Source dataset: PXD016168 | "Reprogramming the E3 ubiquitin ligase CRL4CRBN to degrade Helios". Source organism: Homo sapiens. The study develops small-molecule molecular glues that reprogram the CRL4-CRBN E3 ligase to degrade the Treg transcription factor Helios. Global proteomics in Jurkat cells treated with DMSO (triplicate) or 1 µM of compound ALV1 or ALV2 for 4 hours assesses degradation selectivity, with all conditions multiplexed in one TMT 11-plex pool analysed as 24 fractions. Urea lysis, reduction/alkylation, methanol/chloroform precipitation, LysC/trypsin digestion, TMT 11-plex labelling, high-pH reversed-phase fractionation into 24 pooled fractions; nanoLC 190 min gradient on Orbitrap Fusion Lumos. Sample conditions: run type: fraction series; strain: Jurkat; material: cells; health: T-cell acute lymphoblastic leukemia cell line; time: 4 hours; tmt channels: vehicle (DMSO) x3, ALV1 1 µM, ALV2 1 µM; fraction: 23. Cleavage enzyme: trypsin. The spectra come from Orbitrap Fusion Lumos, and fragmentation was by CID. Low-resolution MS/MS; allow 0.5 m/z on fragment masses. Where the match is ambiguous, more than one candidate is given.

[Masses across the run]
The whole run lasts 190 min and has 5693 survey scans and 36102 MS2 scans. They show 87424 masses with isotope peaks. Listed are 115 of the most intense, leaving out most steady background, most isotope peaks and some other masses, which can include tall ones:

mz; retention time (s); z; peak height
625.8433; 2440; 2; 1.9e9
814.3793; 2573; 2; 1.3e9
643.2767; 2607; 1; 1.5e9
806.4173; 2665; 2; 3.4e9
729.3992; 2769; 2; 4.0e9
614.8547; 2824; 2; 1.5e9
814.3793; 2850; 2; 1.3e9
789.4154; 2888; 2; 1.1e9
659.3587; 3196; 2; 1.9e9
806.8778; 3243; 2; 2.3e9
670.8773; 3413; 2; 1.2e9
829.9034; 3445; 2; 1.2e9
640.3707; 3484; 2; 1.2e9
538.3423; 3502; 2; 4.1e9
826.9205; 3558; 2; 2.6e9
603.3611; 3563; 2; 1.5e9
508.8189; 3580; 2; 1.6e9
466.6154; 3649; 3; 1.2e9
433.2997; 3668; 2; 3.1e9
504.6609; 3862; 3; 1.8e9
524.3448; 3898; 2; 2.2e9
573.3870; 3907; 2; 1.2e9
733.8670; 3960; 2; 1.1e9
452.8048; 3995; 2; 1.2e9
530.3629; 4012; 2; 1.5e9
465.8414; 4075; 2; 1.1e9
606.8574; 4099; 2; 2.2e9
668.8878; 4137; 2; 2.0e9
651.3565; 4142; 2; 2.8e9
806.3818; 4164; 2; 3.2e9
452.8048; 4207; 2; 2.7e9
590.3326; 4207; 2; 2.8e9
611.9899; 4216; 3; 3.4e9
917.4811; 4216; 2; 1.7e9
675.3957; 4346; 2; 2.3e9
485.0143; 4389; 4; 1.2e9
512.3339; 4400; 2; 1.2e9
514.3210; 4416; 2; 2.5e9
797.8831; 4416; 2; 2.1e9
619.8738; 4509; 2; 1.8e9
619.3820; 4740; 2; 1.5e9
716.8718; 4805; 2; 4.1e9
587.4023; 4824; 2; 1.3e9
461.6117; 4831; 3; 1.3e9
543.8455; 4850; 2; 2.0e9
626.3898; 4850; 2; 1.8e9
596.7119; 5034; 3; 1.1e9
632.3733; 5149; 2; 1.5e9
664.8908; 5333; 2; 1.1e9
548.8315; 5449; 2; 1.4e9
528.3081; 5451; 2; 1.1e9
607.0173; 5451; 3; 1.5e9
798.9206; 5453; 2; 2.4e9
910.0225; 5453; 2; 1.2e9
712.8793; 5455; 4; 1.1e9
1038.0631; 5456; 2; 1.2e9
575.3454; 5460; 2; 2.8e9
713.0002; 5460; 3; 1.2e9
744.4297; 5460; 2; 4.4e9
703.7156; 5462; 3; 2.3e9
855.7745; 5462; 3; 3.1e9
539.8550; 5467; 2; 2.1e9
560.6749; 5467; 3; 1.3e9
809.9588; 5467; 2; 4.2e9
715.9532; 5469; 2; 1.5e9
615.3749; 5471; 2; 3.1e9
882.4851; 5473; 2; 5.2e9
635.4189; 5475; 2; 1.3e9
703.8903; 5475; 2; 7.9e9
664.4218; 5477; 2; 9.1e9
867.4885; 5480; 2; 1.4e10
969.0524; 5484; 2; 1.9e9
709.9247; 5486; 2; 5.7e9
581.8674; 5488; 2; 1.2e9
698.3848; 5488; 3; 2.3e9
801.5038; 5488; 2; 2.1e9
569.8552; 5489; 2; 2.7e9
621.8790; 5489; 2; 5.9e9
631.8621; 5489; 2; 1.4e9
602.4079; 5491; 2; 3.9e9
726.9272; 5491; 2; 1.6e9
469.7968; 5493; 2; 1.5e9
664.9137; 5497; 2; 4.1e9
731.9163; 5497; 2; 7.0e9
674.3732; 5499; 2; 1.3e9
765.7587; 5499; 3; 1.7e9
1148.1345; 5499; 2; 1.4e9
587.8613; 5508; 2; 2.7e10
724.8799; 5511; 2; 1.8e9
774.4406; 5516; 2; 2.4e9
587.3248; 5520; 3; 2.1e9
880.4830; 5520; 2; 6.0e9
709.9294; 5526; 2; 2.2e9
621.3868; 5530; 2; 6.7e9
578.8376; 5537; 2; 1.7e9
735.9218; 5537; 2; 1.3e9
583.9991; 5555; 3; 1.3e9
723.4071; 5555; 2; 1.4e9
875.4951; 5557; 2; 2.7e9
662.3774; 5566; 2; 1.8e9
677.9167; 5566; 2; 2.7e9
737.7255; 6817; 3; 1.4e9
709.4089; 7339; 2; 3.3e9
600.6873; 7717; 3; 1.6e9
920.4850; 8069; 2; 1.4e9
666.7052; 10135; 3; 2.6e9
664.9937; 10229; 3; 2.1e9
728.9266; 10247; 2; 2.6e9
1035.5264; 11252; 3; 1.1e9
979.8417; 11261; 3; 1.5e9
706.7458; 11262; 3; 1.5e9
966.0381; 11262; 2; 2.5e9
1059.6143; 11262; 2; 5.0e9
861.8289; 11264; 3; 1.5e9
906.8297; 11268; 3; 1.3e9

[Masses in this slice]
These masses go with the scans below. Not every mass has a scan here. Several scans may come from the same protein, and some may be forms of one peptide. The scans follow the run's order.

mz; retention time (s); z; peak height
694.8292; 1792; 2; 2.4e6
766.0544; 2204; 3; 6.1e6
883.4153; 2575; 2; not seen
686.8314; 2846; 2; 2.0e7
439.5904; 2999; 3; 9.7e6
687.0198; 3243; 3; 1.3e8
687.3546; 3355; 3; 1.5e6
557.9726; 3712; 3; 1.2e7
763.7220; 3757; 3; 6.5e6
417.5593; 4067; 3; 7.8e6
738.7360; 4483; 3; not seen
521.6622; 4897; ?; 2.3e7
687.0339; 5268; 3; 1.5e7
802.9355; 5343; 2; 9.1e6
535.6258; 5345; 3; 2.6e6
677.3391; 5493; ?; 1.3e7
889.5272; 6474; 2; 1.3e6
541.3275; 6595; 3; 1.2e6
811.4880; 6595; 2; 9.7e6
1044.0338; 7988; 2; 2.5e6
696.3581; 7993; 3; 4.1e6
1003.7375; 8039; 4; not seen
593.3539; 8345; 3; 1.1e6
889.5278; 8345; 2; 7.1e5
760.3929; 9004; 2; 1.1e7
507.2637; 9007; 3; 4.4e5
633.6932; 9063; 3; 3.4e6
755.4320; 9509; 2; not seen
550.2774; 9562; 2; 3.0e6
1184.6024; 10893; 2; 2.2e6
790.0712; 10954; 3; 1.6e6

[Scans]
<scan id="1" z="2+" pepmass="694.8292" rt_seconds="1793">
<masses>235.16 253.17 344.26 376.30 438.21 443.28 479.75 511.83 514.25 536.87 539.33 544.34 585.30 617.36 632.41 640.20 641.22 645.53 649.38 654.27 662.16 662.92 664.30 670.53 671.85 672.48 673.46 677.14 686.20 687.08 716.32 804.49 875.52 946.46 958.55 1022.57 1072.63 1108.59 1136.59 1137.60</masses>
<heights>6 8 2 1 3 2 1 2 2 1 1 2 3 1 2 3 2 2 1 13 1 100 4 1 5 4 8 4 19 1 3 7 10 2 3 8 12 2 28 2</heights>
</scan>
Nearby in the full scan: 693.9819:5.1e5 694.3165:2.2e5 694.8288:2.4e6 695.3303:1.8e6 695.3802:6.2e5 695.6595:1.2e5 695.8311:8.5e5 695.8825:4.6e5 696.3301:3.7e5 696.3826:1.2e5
Top hit: (+229.16)-NVTEMAM(+15.99)NPH (prob. 99%)
From: ATP-dependent RNA helicase DDX50 (DDX50, Q9BQ39)
Peak assignments: y2 at 253.17 | y4 at 514.25 | y5 at 585.30 | y6 at 716.32 | y8 at 946.46 | b1 at 344.26 | b2 at 443.28 | b3 at 544.34 | b4 at 673.46 | b5 at 804.49 | b6 at 875.52 | b7 at 1022.57 | b8 at 1136.59 | y2-H2O at 235.16 | p-H2O 2+ at 686.20 | b8 isotope at 1137.60

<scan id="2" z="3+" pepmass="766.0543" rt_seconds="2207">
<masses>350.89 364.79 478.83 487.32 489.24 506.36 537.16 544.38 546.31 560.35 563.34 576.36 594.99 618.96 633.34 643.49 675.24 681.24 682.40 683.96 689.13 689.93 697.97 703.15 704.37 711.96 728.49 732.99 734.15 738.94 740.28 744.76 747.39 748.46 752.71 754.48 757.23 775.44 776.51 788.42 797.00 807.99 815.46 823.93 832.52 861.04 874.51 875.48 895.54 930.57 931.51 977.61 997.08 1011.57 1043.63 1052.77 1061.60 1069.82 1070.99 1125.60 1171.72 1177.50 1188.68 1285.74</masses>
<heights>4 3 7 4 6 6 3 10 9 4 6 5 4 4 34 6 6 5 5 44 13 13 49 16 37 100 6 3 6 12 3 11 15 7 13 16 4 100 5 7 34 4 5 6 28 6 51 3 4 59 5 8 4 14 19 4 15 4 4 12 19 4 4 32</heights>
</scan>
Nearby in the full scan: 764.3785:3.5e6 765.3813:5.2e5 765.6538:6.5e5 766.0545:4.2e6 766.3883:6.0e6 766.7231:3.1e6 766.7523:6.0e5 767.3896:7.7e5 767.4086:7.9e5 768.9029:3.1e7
Top hit: (+229.16)-LSGGPSSDLQNHVAAGSGQER (prob. 99%)
From: Histone-lysine N-methyltransferase 2D (KMT2D, O14686)
Peak assignments: y4 at 489.24 | y5 at 576.36 | y6 at 633.34 | y7 at 704.37 | y8 at 775.44 | y9 at 874.51 | y10 at 1011.57 | y10 2+ at 506.36 | y11 at 1125.60 | y11 2+ at 563.34 | y13 2+ at 683.96 | y20 2+ at 977.61 | b3 at 487.32 | b4 at 544.38 | b6 at 728.49 | b7 at 815.46 | b8 at 930.57 | b9 at 1043.63 | b10 at 1171.72 | b11 at 1285.74 | b11 2+ at 643.49 | b12 2+ at 711.96 | b14 2+ at 797.00 | b15 2+ at 832.52 | b16 2+ at 861.04 | b19 2+ at 997.08 | b20 2+ at 1061.60 | b12-H2O 2+ at 703.15 | b13-H2O 2+ at 752.71 | b17-H2O 2+ at 895.54 | y8 isotope at 776.51 | y9 isotope at 875.48 | b8 isotope at 931.51

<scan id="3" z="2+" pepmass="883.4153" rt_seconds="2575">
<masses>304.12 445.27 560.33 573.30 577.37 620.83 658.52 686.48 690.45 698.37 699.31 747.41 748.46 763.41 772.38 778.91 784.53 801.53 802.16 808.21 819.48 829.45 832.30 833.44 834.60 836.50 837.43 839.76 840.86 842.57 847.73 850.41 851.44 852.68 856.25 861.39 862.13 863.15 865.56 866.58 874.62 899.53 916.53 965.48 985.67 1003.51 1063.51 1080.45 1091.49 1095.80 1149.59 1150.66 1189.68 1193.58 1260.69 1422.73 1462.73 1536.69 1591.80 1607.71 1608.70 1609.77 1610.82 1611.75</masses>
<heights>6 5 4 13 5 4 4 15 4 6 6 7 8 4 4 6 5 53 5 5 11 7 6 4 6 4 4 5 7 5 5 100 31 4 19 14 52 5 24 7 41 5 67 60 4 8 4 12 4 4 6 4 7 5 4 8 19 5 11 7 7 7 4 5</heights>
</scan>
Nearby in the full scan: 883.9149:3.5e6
Top hit: (+229.16)-NTQIDN(+0.98)SWGSEER (prob. 99%)
From: Galectin-9 (LGALS9, O00182)
Peak assignments: y2 at 304.12 | y5 at 577.37 | y6 at 763.41 | y7 at 850.41 | y8 at 965.48 | y9 at 1080.45 | y10 at 1193.58 | y12 at 1422.73 | b2 at 445.27 | b3 at 573.30 | b4 at 686.48 | b5 at 801.53 | b6 at 916.53 | b7 at 1003.51 | b8 at 1189.68 | b11 at 1462.73 | b12 at 1591.80 | y5-NH3 at 560.33 | y9-NH3 at 1063.51 | b5-NH3 at 784.53 | b6-NH3 at 899.53 | b7-H2O at 985.67 | a4 at 658.52 | p-H2O 2+ at 874.62 | y7 isotope at 851.44

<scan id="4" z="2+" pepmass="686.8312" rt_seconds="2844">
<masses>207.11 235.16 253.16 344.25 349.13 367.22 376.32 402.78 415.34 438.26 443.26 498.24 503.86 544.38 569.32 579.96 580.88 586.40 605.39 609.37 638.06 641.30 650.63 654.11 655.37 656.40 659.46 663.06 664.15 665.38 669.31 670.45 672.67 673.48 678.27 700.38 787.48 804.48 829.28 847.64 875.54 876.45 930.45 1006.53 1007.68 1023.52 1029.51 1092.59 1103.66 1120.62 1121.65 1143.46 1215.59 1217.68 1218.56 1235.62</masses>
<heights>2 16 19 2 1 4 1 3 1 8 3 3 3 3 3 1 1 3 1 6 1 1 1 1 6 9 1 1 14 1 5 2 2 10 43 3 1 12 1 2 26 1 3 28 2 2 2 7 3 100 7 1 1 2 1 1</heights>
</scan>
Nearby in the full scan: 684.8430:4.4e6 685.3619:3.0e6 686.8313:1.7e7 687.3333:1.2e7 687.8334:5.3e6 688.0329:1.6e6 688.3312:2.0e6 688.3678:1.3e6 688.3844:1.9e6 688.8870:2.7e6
Compared with scan 1, this peptide measures about 16.00 Da lighter. The peaks in common include that scan's b1, b2, b3, b4, b5, b6 and y2. Shifted by that mass: scan 1's b7 to 1006.53, b8 to 1120.62, y4 to 498.24, y5 to 569.32, y6 to 700.38.
Top hit: (+229.16)-NVTEMAMNPH (prob. 99%)
From: ATP-dependent RNA helicase DDX50 (DDX50, Q9BQ39)
Peak assignments: y2 at 253.16 | y3 at 367.22 | y4 at 498.24 | y5 at 569.32 | y6 at 700.38 | y8 at 930.45 | b1 at 344.25 | b2 at 443.26 | b3 at 544.38 | b4 at 673.48 | b5 at 804.48 | b6 at 875.54 | b7 at 1006.53 | b8 at 1120.62 | b9 at 1217.68 | y2-H2O at 235.16 | b4-H2O at 655.37 | b4-NH3 at 656.40 | b8-NH3 at 1103.66 | a8 at 1092.59 | p-H2O 2+ at 678.27 | b6 isotope at 876.45 | b7 isotope at 1007.68 | b8 isotope at 1121.65 | b9 isotope at 1218.56

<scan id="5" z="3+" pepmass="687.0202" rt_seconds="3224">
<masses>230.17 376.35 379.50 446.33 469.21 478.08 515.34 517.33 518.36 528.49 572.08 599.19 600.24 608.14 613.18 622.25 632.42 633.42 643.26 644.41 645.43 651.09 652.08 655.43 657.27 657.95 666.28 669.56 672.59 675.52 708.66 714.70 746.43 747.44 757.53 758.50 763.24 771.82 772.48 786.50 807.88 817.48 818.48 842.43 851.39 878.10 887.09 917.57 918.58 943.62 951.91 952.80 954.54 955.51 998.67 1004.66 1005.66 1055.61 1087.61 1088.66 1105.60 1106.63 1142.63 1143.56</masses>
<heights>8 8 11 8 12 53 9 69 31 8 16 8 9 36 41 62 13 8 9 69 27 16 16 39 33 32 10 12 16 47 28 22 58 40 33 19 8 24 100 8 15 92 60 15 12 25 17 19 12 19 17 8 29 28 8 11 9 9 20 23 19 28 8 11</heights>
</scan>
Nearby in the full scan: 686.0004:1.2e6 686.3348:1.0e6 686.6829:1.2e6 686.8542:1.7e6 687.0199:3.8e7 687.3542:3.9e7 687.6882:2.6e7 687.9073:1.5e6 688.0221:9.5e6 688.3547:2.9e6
Top hit: (+229.16)-ATIELC(+57.02)STHANDASALR (prob. 99%)
From: Exportin-2 (CSE1L, P55060)
Peak assignments: y4 at 446.33 | y5 at 517.33 | y6 at 632.42 | y7 at 746.43 | y8 at 817.48 | y9 at 954.54 | y9 2+ at 478.08 | y10 at 1055.61 | y10 2+ at 528.49 | y11 at 1142.63 | y11 2+ at 572.08 | y13 2+ at 708.66 | b3 at 515.34 | b4 at 644.41 | b5 at 757.53 | b6 at 917.57 | b7 at 1004.66 | b8 at 1105.60 | b9 2+ at 622.25 | b10 2+ at 657.27 | b11 2+ at 714.70 | b12 2+ at 771.82 | b8-H2O at 1087.61 | y5 isotope at 518.36 | b4 isotope at 645.43 | b5 isotope at 758.50 | y8 isotope at 818.48 | b6 isotope at 918.58

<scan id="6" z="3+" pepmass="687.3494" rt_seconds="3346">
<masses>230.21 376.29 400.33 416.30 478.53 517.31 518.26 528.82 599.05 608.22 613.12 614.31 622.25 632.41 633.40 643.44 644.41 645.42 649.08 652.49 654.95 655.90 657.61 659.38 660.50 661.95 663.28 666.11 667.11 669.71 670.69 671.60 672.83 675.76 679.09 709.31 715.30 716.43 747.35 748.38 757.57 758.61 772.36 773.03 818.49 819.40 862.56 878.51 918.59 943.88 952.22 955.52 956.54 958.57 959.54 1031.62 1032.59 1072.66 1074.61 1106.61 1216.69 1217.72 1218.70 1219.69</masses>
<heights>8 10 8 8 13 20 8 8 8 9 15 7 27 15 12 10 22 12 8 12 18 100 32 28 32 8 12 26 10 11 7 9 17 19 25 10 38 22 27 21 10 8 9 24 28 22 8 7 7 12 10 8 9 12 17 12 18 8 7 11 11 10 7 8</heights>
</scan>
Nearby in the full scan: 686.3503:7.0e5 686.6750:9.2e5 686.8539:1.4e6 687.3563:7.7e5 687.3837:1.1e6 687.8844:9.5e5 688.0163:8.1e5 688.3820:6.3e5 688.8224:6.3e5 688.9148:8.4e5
Relative to scan 5, the neutral mass is about 0.99 Da heavier. Shared peaks include that scan's b4, b5, b10 2+, y5, y6, y9 2+ and y10 2+.
Top hit: (+229.16)-ATIELC(+57.02)STHAN(+0.98)DASALR (prob. 99%)
From: Exportin-2 (CSE1L, P55060)
Peak assignments: y5 at 517.31 | y6 at 632.41 | y7 at 747.35 | y8 at 818.49 | y9 at 955.52 | y9 2+ at 478.53 | y10 2+ at 528.82 | y12 2+ at 652.49 | y13 2+ at 709.31 | b4 at 644.41 | b5 at 757.57 | b10 2+ at 657.61 | b11 2+ at 715.30 | b12 2+ at 772.36 | y12-H2O 2+ at 643.44 | y5 isotope at 518.26 | b4 isotope at 645.42

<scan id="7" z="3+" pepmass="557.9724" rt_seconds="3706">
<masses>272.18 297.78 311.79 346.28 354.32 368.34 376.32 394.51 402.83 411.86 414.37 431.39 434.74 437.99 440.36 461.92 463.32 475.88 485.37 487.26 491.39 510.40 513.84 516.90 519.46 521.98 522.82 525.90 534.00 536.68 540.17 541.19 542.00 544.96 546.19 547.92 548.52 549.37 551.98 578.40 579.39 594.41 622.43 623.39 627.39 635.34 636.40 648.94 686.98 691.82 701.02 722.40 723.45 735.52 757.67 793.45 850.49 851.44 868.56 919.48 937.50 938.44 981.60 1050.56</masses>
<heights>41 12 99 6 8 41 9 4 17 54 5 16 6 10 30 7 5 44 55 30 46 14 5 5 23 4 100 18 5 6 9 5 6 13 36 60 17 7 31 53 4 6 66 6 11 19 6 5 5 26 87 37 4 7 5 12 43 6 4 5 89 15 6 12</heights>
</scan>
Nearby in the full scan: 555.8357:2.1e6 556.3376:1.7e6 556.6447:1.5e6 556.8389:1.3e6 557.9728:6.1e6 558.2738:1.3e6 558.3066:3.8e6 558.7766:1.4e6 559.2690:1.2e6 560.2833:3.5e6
Top hit: (+229.16)-ALAHISGASSFEPR (prob. 99%)
From: ATP-dependent RNA helicase DDX50 (DDX50, Q9BQ39)
Peak assignments: y2 at 272.18 | y5 at 635.34 | y6 at 722.40 | y7 at 793.45 | y8 at 850.49 | y9 at 937.50 | y10 at 1050.56 | y10 2+ at 525.90 | b2 at 414.37 | b3 at 485.37 | b4 at 622.43 | b4 2+ at 311.79 | b5 at 735.52 | b5 2+ at 368.34 | b6 2+ at 411.86 | b7 2+ at 440.36 | b8 2+ at 475.88 | b9 2+ at 519.46 | b12 2+ at 701.02 | y9-H2O at 919.48 | y10-H2O 2+ at 516.90 | b7-H2O 2+ at 431.39 | b9-H2O 2+ at 510.40 | b11-H2O 2+ at 627.39 | b12-H2O 2+ at 691.82 | p-H2O 3+ at 551.98 | b4 isotope at 623.39 | y6 isotope at 723.45 | y8 isotope at 851.44 | y9 isotope at 938.44

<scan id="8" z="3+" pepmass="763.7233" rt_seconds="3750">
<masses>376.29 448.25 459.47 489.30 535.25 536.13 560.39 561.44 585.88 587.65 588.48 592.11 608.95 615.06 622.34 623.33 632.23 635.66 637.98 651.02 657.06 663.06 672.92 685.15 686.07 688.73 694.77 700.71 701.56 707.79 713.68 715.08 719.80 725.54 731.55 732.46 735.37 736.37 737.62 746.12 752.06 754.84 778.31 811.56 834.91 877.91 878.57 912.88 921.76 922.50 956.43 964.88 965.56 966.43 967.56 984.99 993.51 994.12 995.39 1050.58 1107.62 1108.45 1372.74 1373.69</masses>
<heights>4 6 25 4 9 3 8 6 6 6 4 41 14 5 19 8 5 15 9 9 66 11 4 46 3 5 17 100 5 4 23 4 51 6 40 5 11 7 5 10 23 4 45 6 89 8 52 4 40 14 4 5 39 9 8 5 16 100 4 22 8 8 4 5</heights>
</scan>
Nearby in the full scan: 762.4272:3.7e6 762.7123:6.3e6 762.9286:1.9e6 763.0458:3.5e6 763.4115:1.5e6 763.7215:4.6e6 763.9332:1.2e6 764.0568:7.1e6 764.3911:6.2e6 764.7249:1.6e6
Top hit: (+229.16)-QQTSSRPPASVGELSSSGLGD (prob. 99%)
From: Zinc finger CCCH domain-containing protein 4 (ZC3H4, Q9UPT8)
Peak assignments: y5 at 448.25 | y6 at 535.25 | y7 at 622.34 | y8 at 735.37 | y12 at 1107.62 | y15 at 1372.74 | b6 2+ at 459.47 | b9 2+ at 592.11 | b10 2+ at 635.66 | b11 2+ at 685.15 | b12 2+ at 713.68 | b13 2+ at 778.31 | b14 2+ at 834.91 | b16 2+ at 921.76 | b18 2+ at 993.51 | y6 isotope at 536.13 | y7 isotope at 623.33 | y15 isotope at 1373.69

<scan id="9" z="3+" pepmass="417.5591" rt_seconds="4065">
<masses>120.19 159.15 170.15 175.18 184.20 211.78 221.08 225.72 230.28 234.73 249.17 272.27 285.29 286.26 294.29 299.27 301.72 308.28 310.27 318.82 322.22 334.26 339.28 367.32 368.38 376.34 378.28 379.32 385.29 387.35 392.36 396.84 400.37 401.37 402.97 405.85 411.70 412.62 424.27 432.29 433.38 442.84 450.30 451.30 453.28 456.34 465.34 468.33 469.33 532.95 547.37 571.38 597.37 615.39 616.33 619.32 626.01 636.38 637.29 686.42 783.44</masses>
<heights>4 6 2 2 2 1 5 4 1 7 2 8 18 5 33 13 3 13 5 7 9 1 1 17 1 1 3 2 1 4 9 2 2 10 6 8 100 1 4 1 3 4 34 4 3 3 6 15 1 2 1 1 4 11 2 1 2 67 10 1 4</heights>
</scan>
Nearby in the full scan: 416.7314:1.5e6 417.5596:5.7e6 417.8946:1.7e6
Top hit: (+229.16)-HTFWQFR (prob. 99%)
From: Xyloside xylosyltransferase 1 (XXYLT1, Q8NBI6)
Peak assignments: y2 at 322.22 | y3 at 450.30 | y4 at 636.38 | y4 2+ at 318.82 | y6 2+ at 442.84 | b1 at 367.32 | b2 at 468.33 | b2 2+ at 234.73 | b3 at 615.39 | b3 2+ at 308.28 | b4 2+ at 401.37 | b5 2+ at 465.34 | b3-H2O at 597.37 | b3-H2O 2+ at 299.27 | y5 2+ or b4-H2O 2+ at 392.36 | p-H2O 3+ at 411.70 | F immonium at 120.19 | W immonium at 159.15 | b1 isotope at 368.38 | y3 isotope at 451.30 | b2 isotope at 469.33 | b3 isotope at 616.33 | y4 isotope at 637.29

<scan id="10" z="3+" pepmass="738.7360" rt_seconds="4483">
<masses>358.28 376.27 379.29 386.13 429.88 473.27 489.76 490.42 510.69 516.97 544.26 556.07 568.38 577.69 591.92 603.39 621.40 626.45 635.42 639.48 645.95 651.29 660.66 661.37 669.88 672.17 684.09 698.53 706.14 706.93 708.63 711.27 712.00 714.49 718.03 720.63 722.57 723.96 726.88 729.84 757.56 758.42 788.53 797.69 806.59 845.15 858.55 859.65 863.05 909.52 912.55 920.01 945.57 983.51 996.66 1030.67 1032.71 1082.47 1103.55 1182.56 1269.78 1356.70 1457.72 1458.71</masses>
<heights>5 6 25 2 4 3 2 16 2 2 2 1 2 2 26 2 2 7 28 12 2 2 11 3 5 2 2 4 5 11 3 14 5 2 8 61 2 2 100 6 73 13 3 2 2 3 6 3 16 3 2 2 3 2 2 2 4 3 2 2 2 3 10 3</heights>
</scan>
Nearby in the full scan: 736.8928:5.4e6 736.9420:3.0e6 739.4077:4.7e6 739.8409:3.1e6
Top hit: (+229.16)-QPLASPC(+57.02)QASSTPGLNK(+229.16) (prob. 99%)
From: Mitochondrial coenzyme A diphosphatase NUDT8 (NUDT8, Q8WV74)
Peak assignments: y1 at 376.27 | y2 at 490.42 | y3 at 603.39 | y4 at 660.66 | y5 at 757.56 | y5 2+ at 379.29 | y6 at 858.55 | y6 2+ at 429.88 | y7 at 945.57 | y8 at 1032.71 | y8 2+ at 516.97 | y13 2+ at 788.53 | b1 at 358.28 | b4 at 639.48 | b9 at 1182.56 | b9 2+ at 591.92 | b10 at 1269.78 | b10 2+ at 635.42 | b11 at 1356.70 | b12 at 1457.72 | b15 2+ at 863.05 | b5-H2O at 708.63 | b10-H2O 2+ at 626.45 | b11-H2O 2+ at 669.88 | b12-H2O 2+ at 720.63 | a5 at 698.53 | y5 isotope at 758.42 | y6 isotope at 859.65 | b12 isotope at 1458.71

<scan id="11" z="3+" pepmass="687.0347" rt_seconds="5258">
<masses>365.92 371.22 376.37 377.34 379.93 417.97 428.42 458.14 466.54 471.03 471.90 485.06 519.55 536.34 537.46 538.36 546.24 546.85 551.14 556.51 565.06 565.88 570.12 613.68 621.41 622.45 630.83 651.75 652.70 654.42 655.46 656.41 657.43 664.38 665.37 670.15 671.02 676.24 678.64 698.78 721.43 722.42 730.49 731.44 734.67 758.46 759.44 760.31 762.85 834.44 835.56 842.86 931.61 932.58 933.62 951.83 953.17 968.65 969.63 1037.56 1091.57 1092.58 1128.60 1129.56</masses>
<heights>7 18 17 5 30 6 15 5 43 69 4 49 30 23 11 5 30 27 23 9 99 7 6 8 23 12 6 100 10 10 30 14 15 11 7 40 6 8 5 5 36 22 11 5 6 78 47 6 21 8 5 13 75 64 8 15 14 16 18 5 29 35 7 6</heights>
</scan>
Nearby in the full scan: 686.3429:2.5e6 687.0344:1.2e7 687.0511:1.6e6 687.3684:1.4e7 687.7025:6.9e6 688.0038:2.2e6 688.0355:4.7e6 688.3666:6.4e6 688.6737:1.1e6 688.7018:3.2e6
Top hit: (+229.16)-DLYHPIC(+57.02)PLGQC(+57.02)K(+229.16) (prob. 99%)
From: Diacylglycerol kinase eta (DGKH, Q86XP1)
Peak assignments: y1 at 376.37 | y2 at 536.34 | y3 at 664.38 | y4 at 721.43 | y5 at 834.44 | y5 2+ at 417.97 | y6 at 931.61 | y6 2+ at 466.54 | y7 at 1091.57 | y7 2+ at 546.24 | y9 2+ at 651.75 | b3 at 621.41 | b4 at 758.46 | b4 2+ at 379.93 | b5 2+ at 428.42 | b6 at 968.65 | b6 2+ at 485.06 | b7 at 1128.60 | b7 2+ at 565.06 | b9 2+ at 670.15 | b11 2+ at 762.85 | b12 2+ at 842.86 | a4 at 730.49 | y1 isotope at 377.34 | y2 isotope at 537.46 | b3 isotope at 622.45 | y4 isotope at 722.42 | b4 isotope at 759.44 | y5 isotope at 835.56 | b7 isotope at 1129.56

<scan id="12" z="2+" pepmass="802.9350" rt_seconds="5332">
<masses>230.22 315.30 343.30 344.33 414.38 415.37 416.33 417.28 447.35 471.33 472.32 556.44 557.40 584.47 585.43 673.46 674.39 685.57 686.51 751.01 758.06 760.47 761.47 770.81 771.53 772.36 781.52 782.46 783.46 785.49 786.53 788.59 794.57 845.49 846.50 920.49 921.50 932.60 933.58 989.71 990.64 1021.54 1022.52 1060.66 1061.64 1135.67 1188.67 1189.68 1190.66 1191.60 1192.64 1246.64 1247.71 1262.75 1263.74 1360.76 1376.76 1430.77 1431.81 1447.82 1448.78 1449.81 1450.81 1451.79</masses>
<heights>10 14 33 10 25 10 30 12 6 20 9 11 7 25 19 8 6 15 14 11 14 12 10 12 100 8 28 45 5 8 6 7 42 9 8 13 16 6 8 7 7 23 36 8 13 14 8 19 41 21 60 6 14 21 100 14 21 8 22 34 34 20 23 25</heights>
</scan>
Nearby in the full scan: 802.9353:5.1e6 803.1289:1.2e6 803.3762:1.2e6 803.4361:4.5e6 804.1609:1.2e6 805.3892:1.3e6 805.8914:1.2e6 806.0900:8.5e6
Top hit: (+229.16)-LAGLTC(+57.02)SGAEGLAR (prob. 99%)
From: Mitochondrial coenzyme A diphosphatase NUDT8 (NUDT8, Q8WV74)
Peak assignments: y4 at 416.33 | y7 at 673.46 | y8 at 760.47 | y9 at 920.49 | y10 at 1021.54 | y12 at 1191.60 | y13 at 1262.75 | b1 at 343.30 | b2 at 414.38 | b3 at 471.33 | b4 at 584.47 | b5 at 685.57 | b6 at 845.49 | b7 at 932.60 | b8 at 989.71 | b9 at 1060.66 | b10 at 1189.68 | b11 at 1246.64 | b13 at 1430.77 | a1 at 315.30 | a4 at 556.44 | b2 isotope at 415.37 | y4 isotope at 417.28 | b3 isotope at 472.32

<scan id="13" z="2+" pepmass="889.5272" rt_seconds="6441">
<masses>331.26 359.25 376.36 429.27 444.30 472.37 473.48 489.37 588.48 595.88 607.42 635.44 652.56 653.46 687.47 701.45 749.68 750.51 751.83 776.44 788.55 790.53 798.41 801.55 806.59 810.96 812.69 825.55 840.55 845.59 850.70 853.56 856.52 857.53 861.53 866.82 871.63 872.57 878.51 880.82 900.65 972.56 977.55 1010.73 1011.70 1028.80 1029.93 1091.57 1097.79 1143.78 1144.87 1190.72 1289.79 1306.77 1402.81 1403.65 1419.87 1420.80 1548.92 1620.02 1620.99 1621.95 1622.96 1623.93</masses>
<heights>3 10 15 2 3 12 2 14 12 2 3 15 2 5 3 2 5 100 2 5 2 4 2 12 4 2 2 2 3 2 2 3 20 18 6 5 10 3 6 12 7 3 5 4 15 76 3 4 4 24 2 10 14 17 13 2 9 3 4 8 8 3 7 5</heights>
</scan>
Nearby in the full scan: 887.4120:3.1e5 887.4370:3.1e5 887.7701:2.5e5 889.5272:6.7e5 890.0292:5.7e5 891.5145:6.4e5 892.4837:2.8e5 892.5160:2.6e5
Top hit: (+229.16)-EIYN(+0.98)QVNVVLK(+229.16) (prob. 90%) or (+229.16)-EIYNQ(+0.98)VNVVLK(+229.16) (prob. 10%)
The peaks do not settle the modification site.
From: CYFIP-related Rac1 interactor B (CYRIB, Q9NUQ9)
Peak assignments, assuming the first: y1 at 376.36 | y2 at 489.37 | y3 at 588.48 | y4 at 687.47 | y5 at 801.55 | y6 at 900.65 | y7 at 1028.80 | y8 at 1143.78 | y9 at 1306.77 | y10 at 1419.87 | b1 at 359.25 | b2 at 472.37 | b3 at 635.44 | b4 at 750.51 | b5 at 878.51 | b6 at 977.55 | b7 at 1091.57 | b8 at 1190.72 | b9 at 1289.79 | b10 at 1402.81 | y7-H2O at 1010.73 | y7-NH3 at 1011.70 | b5-NH3 at 861.53 | a1 at 331.26 | a2 at 444.30 | a3 at 607.42 | p-H2O 2+ at 880.82 | b2 isotope at 473.48 | y7 isotope at 1029.93 | y8 isotope at 1144.87 | b10 isotope at 1403.65 | y10 isotope at 1420.80

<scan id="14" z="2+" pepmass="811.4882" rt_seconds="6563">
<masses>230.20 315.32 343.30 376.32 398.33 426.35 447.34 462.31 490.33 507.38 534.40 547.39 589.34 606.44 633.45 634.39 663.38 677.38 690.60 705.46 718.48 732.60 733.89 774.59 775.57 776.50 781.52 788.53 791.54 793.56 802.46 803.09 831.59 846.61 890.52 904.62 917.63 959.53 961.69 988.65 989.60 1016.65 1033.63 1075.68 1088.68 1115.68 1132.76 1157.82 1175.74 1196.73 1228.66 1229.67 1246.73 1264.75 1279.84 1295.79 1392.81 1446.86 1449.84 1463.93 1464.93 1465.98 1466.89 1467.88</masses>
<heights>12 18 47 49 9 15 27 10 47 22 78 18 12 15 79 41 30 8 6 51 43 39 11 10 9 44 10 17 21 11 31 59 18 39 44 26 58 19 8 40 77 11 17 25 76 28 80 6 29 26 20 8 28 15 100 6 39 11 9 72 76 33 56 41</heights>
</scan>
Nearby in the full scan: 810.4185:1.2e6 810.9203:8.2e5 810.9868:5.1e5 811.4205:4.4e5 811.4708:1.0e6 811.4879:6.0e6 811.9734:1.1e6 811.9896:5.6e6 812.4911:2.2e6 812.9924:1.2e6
Top hit: (+229.16)-LFGSAANVVSAK(+229.16) (prob. 99%)
From: E3 SUMO-protein ligase ZBED1 (ZBED1, O96006)
Peak assignments: y1 at 376.32 | y2 at 447.34 | y3 at 534.40 | y4 at 633.45 | y5 at 732.60 | y6 at 846.61 | y7 at 917.63 | y8 at 988.65 | y9 at 1075.68 | y10 at 1132.76 | y11 at 1279.84 | b1 at 343.30 | b2 at 490.33 | b3 at 547.39 | b5 at 705.46 | b6 at 776.50 | b7 at 890.52 | b8 at 989.60 | b9 at 1088.68 | b10 at 1175.74 | b11 at 1246.73 | y10-NH3 at 1115.68 | b10-H2O at 1157.82 | b11-H2O at 1228.66 | a1 at 315.32 | a2 at 462.31 | a4 at 606.44 | a5 at 677.38 | a8 at 961.69 | p-H2O 2+ at 802.46

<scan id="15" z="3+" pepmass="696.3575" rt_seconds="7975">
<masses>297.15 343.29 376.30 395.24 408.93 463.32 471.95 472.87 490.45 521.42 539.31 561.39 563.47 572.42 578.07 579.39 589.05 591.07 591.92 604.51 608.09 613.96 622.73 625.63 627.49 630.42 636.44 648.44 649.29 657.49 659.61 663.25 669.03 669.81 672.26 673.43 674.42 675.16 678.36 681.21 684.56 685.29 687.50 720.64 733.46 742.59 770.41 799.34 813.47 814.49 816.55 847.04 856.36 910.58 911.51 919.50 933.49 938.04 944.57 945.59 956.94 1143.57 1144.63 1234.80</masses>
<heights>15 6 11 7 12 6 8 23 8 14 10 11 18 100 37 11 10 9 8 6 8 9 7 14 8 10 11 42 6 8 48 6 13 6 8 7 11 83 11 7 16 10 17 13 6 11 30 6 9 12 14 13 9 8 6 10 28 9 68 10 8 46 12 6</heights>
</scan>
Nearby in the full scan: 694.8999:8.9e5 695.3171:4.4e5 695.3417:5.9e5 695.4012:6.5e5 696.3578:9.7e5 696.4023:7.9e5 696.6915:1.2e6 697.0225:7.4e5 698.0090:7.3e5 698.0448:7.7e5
Top hit: (+229.16)-IAFSPAQPLYAC(+57.02)GSYGR (prob. 99%)
From: Telomerase Cajal body protein 1 (WRAP53, Q9BUR4)
Peak assignments: y3 at 395.24 | y5 at 539.31 | y7 at 770.41 | y8 at 933.49 | y10 at 1143.57 | y10 2+ at 572.42 | y11 2+ at 636.44 | y13 2+ at 720.64 | b1 at 343.29 | b3 at 561.39 | b4 at 648.44 | b6 at 816.55 | b6 2+ at 408.93 | b7 at 944.57 | b8 2+ at 521.42 | b9 2+ at 578.07 | b10 2+ at 659.61 | b14 2+ at 847.04 | b16 2+ at 956.94 | y10-H2O 2+ at 563.47 | y11-H2O 2+ at 627.49 | b4-H2O at 630.42 | b15-H2O 2+ at 919.50 | b4 isotope at 649.29 | b7 isotope at 945.59 | y10 isotope at 1144.63

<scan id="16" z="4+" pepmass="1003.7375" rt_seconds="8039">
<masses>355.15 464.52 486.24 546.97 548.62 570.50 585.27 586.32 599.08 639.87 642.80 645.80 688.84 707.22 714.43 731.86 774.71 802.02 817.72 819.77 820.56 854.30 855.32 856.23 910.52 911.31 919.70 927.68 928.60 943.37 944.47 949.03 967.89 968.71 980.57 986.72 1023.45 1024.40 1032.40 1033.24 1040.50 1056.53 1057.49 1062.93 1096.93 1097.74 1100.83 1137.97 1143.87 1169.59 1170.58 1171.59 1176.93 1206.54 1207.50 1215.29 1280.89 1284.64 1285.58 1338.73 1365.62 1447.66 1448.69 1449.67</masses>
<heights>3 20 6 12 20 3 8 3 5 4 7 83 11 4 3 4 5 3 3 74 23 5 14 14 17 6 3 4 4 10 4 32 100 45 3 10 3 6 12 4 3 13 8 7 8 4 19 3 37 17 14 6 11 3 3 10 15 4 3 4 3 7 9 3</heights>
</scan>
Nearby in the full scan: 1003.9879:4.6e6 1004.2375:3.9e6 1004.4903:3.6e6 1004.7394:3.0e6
Top hit: (+42.01)-AEQDVENDLLDYDEEEEPQAPQESTPAPPK(+229.16)K(+229.16) (prob. 99%)
From: ATP-dependent RNA helicase DDX39A (DDX39A, O00148)
Peak assignments: y4 at 927.68 | y4 2+ at 464.52 | y6 2+ at 548.62 | y7 2+ at 599.08 | y9 2+ at 707.22 | y11 2+ at 819.77 | y12 2+ at 855.32 | y14 2+ at 967.89 | y15 2+ at 1032.40 | y15 3+ at 688.84 | y16 2+ at 1096.93 | y19 3+ at 856.23 | b4 at 486.24 | b5 at 585.27 | b6 at 714.43 | b8 at 943.37 | b9 at 1056.53 | b10 at 1169.59 | b11 at 1284.64 | b12 at 1447.66 | b5 isotope at 586.32 | b8 isotope at 944.47 | b9 isotope at 1057.49 | b10 isotope at 1170.58 | b11 isotope at 1285.58

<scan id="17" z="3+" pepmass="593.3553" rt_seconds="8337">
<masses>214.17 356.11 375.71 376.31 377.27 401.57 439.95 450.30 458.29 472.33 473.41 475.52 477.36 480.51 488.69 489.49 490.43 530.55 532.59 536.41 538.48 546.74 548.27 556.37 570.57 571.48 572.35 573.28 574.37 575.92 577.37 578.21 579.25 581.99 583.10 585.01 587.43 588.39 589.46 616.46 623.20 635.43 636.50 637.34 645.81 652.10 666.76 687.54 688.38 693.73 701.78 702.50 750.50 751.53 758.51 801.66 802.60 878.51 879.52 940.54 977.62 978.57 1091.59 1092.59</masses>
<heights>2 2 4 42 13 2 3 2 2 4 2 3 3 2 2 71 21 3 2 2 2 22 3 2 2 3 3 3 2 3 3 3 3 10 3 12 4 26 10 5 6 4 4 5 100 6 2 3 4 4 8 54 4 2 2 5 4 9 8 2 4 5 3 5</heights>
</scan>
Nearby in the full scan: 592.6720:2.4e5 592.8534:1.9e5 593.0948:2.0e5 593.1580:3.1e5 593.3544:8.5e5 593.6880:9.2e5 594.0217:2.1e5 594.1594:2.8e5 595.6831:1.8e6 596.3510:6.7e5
Same neutral mass as scan 13, at another charge, but 32 min later. Recurring here: scan 13's b4, b5, b6, b7, y1, y3, y4 and y5.
Top hit: (+229.16)-EIYN(+0.98)QVNVVLK(+229.16) (prob. 95%)
From: CYFIP-related Rac1 interactor B (CYRIB, Q9NUQ9)
Peak assignments: y1 at 376.31 | y3 at 588.39 | y4 at 687.54 | y5 at 801.66 | b2 at 472.33 | b3 at 635.43 | b4 at 750.50 | b5 at 878.51 | b6 at 977.62 | b7 at 1091.59 | b7 2+ at 546.74 | b9 2+ at 645.81 | y3-NH3 at 571.48 | y2 or b6 2+ at 489.49 | y1 isotope at 377.27 | y3 isotope at 589.46 | b4 isotope at 751.53

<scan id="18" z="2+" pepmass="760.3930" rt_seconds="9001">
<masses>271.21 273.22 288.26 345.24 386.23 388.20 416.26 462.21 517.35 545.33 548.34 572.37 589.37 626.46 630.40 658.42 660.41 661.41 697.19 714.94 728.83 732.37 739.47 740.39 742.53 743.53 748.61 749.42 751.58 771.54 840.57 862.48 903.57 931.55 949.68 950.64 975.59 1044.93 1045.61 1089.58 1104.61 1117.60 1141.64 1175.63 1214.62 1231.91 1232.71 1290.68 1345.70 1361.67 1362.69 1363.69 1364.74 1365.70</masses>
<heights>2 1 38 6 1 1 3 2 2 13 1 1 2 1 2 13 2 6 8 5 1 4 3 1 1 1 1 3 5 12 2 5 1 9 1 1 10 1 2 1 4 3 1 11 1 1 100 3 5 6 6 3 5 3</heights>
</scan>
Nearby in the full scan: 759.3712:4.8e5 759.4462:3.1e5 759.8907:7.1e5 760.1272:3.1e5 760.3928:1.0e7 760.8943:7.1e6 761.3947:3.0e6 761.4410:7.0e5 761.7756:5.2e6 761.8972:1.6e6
Top hit: (+229.16)-DAELLC(+57.02)WDLR (prob. 99%)
From: Telomerase Cajal body protein 1 (WRAP53, Q9BUR4)
Peak assignments: y2 at 288.26 | y4 at 589.37 | y5 at 749.42 | y6 at 862.48 | y7 at 975.59 | y8 at 1104.61 | y9 at 1175.63 | b1 at 345.24 | b2 at 416.26 | b3 at 545.33 | b4 at 658.42 | b5 at 771.54 | b6 at 931.55 | b7 at 1117.60 | b8 at 1232.71 | b9 at 1345.70 | y2-NH3 at 271.21 | y5-NH3 at 732.37 | b8-H2O at 1214.62 | a3 at 517.35 | p-H2O 2+ at 751.58

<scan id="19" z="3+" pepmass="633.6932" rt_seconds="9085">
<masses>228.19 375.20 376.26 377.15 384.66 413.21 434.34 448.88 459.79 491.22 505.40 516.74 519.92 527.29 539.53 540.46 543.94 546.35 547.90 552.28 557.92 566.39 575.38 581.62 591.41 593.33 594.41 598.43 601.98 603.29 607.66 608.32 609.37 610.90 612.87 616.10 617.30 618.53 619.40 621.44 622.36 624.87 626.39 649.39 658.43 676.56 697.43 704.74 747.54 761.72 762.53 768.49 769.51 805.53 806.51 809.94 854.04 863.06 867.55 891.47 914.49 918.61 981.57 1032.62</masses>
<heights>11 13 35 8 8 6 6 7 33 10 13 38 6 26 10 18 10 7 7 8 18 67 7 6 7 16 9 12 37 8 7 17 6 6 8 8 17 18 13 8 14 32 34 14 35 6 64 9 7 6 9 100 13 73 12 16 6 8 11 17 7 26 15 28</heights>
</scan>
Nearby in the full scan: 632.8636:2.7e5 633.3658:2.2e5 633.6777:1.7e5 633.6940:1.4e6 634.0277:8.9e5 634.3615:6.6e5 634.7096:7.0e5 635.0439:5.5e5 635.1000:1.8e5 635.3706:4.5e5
Top hit: (+229.16)-VESIFLNVAAVNTHR (prob. 99%)
From: 6-phosphofructo-2-kinase/fructose-2,6-bisphosphatase 4 (PFKFB4, Q16877)
Peak assignments: y3 at 413.21 | y4 at 527.29 | y5 at 626.39 | y6 at 697.43 | y7 at 768.49 | y7 2+ at 384.66 | y8 at 867.55 | y8 2+ at 434.34 | y9 at 981.57 | y9 2+ at 491.22 | y10 2+ at 547.90 | y11 2+ at 621.44 | b4 at 658.43 | b5 at 805.53 | b6 at 918.61 | b6 2+ at 459.79 | b7 at 1032.62 | b7 2+ at 516.74 | b8 2+ at 566.39 | b9 2+ at 601.98 | b14 2+ at 863.06 | y5-H2O at 608.32 | b14-H2O 2+ at 854.04 | y7 isotope at 769.51 | b5 isotope at 806.51

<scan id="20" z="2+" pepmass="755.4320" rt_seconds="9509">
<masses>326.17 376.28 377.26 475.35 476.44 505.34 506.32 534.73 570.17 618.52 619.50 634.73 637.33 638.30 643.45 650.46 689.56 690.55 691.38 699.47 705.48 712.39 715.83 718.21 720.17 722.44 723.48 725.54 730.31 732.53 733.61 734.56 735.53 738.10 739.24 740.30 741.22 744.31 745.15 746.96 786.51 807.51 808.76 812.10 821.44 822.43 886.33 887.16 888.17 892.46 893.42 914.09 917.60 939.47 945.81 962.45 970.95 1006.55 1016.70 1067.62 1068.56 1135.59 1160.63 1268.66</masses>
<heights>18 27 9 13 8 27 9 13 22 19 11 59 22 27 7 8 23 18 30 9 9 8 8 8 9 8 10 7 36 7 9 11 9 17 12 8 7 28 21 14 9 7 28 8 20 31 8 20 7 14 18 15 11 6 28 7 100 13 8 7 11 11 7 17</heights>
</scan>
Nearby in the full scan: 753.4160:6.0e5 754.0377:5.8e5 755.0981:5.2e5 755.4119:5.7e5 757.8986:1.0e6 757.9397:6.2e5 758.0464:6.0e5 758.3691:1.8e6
Top hit: (+229.16)-YILDSSPEK(+229.16) (prob. 85%)
From: SH2 domain-containing protein 3C (SH2D3C, Q8N5H7)
Peak assignments: y1 at 376.28 | y2 at 505.34 | y4 at 689.56 | b4 at 734.56 | b5 at 821.44 | y1 isotope at 377.26

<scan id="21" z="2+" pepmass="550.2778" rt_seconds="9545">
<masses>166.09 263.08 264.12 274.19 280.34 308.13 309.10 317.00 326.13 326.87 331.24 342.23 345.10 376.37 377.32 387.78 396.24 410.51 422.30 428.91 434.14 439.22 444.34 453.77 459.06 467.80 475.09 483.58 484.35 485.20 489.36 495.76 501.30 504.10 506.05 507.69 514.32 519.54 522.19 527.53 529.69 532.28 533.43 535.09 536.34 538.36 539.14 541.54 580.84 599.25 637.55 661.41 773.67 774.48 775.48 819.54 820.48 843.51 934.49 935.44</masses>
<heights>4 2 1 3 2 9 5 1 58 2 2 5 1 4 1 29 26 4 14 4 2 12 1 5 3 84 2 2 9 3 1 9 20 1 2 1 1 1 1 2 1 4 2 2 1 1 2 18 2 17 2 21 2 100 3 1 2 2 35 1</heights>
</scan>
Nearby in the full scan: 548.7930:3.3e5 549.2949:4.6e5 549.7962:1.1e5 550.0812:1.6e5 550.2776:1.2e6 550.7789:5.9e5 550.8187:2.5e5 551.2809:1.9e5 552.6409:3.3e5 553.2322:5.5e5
Top hit: (+229.16)-TGIC(+57.02)IC(+57.02)F (prob. 99%)
From: ATP-dependent RNA helicase DDX50 (DDX50, Q9BQ39)
Peak assignments: y1 at 166.09 | y2 at 326.13 | y3 at 439.22 | y4 at 599.25 | b1 at 331.24 | b3 at 501.30 | b4 at 661.41 | b5 at 774.48 | b6 at 934.49 | y2-H2O at 308.13 | b3-NH3 at 484.35 | p-H2O 2+ at 541.54 | b3-NH3 isotope at 485.20 | b5 isotope at 775.48 | b6 isotope at 935.44

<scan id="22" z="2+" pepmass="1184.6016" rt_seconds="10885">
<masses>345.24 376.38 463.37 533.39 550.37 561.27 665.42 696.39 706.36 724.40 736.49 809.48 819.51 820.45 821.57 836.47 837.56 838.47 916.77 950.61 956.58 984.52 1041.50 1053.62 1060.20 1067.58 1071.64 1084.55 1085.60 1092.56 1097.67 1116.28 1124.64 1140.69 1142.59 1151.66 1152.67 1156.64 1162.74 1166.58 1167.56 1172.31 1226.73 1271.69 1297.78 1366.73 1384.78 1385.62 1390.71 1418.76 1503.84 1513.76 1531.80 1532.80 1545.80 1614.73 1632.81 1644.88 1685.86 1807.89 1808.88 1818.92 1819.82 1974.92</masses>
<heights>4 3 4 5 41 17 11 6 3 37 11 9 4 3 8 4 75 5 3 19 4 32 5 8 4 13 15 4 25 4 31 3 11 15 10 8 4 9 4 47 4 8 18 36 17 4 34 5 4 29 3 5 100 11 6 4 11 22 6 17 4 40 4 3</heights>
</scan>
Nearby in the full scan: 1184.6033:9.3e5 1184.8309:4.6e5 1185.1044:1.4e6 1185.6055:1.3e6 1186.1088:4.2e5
Top hit: (+229.16)-DSEYIFSAEFITADSSK(+229.16) (prob. 99%)
From: mRNA cap guanine-N(7) methyltransferase (RNMT, O43148)
Peak assignments: y1 at 376.38 | y2 at 463.37 | y3 at 550.37 | y4 at 665.42 | y5 at 736.49 | y6 at 837.56 | y7 at 950.61 | y8 at 1097.67 | y9 at 1226.73 | y10 at 1297.78 | y11 at 1384.78 | y12 at 1531.80 | y13 at 1644.88 | y14 at 1807.89 | b1 at 345.24 | b3 at 561.27 | b4 at 724.40 | b6 at 984.52 | b7 at 1071.64 | b8 at 1142.59 | b9 at 1271.69 | b10 at 1418.76 | b12 at 1632.81 | b14 at 1818.92 | y11-H2O at 1366.73 | b4-H2O at 706.36 | b7-H2O at 1053.62 | b8-H2O at 1124.64 | b12-H2O at 1614.73 | b13-H2O at 1685.86 | b16-H2O at 1974.92 | a4 at 696.39 | a5 at 809.48 | a6 at 956.58 | a10 at 1390.71 | a11 at 1503.84 | y6 isotope at 838.47 | y11 isotope at 1385.62 | y12 isotope at 1532.80 | y14 isotope at 1808.88 | b14 isotope at 1819.82

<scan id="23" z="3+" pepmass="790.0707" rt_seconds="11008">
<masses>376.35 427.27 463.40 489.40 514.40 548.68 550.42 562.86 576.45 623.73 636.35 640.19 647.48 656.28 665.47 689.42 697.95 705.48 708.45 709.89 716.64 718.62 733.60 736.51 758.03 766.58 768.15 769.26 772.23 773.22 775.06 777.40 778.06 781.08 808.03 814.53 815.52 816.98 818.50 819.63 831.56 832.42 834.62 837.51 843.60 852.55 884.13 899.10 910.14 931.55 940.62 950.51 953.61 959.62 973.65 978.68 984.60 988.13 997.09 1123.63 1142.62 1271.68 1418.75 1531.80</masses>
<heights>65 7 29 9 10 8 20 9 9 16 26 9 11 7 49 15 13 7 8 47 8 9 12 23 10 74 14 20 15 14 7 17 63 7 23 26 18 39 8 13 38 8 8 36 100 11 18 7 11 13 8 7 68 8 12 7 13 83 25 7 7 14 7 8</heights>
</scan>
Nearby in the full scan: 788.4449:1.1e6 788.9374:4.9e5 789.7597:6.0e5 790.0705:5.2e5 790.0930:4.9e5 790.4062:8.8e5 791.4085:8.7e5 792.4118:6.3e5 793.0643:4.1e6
The same neutral mass as scan 22, in a different charge state, but 2 min later. Shared peaks include that scan's b9, b10, y1, y2, y3, y4, y5 and y7.
Top hit: (+229.16)-DSEYIFSAEFITADSSK(+229.16) (prob. 99%)
From: mRNA cap guanine-N(7) methyltransferase (RNMT, O43148)
Peak assignments: y1 at 376.35 | y2 at 463.40 | y3 at 550.42 | y4 at 665.47 | y5 at 736.51 | y7 at 950.51 | b6 at 984.60 | b8 at 1142.62 | b9 at 1271.68 | b9 2+ at 636.35 | b10 at 1418.75 | b10 2+ at 709.89 | b12 2+ at 816.98 | b13 2+ at 852.55 | b14 2+ at 910.14 | b15 2+ at 953.61 | b16 2+ at 997.09 | y4-H2O at 647.48 | b8-H2O 2+ at 562.86 | b12-H2O 2+ at 808.03 | b13-H2O 2+ at 843.60 | b16-H2O 2+ at 988.13 | y12 2+ or b11 2+ at 766.58 | y6 or b5 at 837.51

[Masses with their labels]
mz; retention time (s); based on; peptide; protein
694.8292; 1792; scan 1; (+229.16)-NVTEMAM(+15.99)NPH; DDX50
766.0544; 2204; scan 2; (+229.16)-LSGGPSSDLQNHVAAGSGQER; KMT2D
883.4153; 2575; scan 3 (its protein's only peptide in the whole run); (+229.16)-NTQIDN(+0.98)SWGSEER; LGALS9 (rests on one peptide)
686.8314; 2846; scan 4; (+229.16)-NVTEMAMNPH; DDX50
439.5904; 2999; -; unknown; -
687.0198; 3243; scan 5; (+229.16)-ATIELC(+57.02)STHANDASALR; CSE1L
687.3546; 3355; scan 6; (+229.16)-ATIELC(+57.02)STHAN(+0.98)DASALR; CSE1L
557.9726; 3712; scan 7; (+229.16)-ALAHISGASSFEPR; DDX50
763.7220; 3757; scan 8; (+229.16)-QQTSSRPPASVGELSSSGLGD; ZC3H4
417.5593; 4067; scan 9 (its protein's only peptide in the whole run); (+229.16)-HTFWQFR; XXYLT1 (rests on one peptide)
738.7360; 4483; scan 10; (+229.16)-QPLASPC(+57.02)QASSTPGLNK(+229.16); NUDT8
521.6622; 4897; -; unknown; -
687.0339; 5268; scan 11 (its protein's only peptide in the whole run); (+229.16)-DLYHPIC(+57.02)PLGQC(+57.02)K(+229.16); DGKH (rests on one peptide)
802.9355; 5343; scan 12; (+229.16)-LAGLTC(+57.02)SGAEGLAR; NUDT8
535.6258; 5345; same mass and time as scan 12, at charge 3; (+229.16)-LAGLTC(+57.02)SGAEGLAR; NUDT8
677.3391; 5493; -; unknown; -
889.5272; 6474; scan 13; (+229.16)-EIYN(+0.98)QVNVVLK(+229.16) (site uncertain); CYRIB
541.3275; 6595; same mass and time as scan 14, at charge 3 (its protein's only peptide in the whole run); (+229.16)-LFGSAANVVSAK(+229.16); ZBED1 (rests on one peptide)
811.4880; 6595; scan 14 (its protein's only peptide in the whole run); (+229.16)-LFGSAANVVSAK(+229.16); ZBED1 (rests on one peptide)
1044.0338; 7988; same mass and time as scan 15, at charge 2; (+229.16)-IAFSPAQPLYAC(+57.02)GSYGR; WRAP53
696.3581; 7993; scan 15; (+229.16)-IAFSPAQPLYAC(+57.02)GSYGR; WRAP53
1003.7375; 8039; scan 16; (+42.01)-AEQDVENDLLDYDEEEEPQAPQESTPAPPK(+229.16)K(+229.16); DDX39A
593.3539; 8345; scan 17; (+229.16)-EIYN(+0.98)QVNVVLK(+229.16); CYRIB
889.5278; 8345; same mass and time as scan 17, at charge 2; (+229.16)-EIYN(+0.98)QVNVVLK(+229.16); CYRIB
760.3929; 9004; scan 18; (+229.16)-DAELLC(+57.02)WDLR; WRAP53
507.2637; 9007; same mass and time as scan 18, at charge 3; (+229.16)-DAELLC(+57.02)WDLR; WRAP53
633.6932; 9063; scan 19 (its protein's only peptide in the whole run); (+229.16)-VESIFLNVAAVNTHR; PFKFB4 (rests on one peptide)
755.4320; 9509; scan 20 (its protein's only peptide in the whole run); (+229.16)-YILDSSPEK(+229.16); SH2D3C (rests on one peptide)
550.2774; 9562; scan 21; (+229.16)-TGIC(+57.02)IC(+57.02)F; DDX50
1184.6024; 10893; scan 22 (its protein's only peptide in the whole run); (+229.16)-DSEYIFSAEFITADSSK(+229.16); RNMT (rests on one peptide)
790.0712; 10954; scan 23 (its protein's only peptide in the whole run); (+229.16)-DSEYIFSAEFITADSSK(+229.16); RNMT (rests on one peptide)

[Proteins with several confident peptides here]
- Scans 1, 4, 7 and 21: 3 peptides of ATP-dependent RNA helicase DDX50 (DDX50, Q9BQ39). These scans cover residues 401-410, 485-491 and 565-578 of its 737 residues.
- Scans 10 and 12: 2 peptides of Mitochondrial coenzyme A diphosphatase NUDT8 (NUDT8, Q8WV74). These scans cover residues 202-215 and 218-234 of its 236 residues.
- Scans 15 and 18: 2 peptides of Telomerase Cajal body protein 1 (WRAP53, Q9BUR4). These scans cover residues 331-347 and 389-398 of its 548 residues.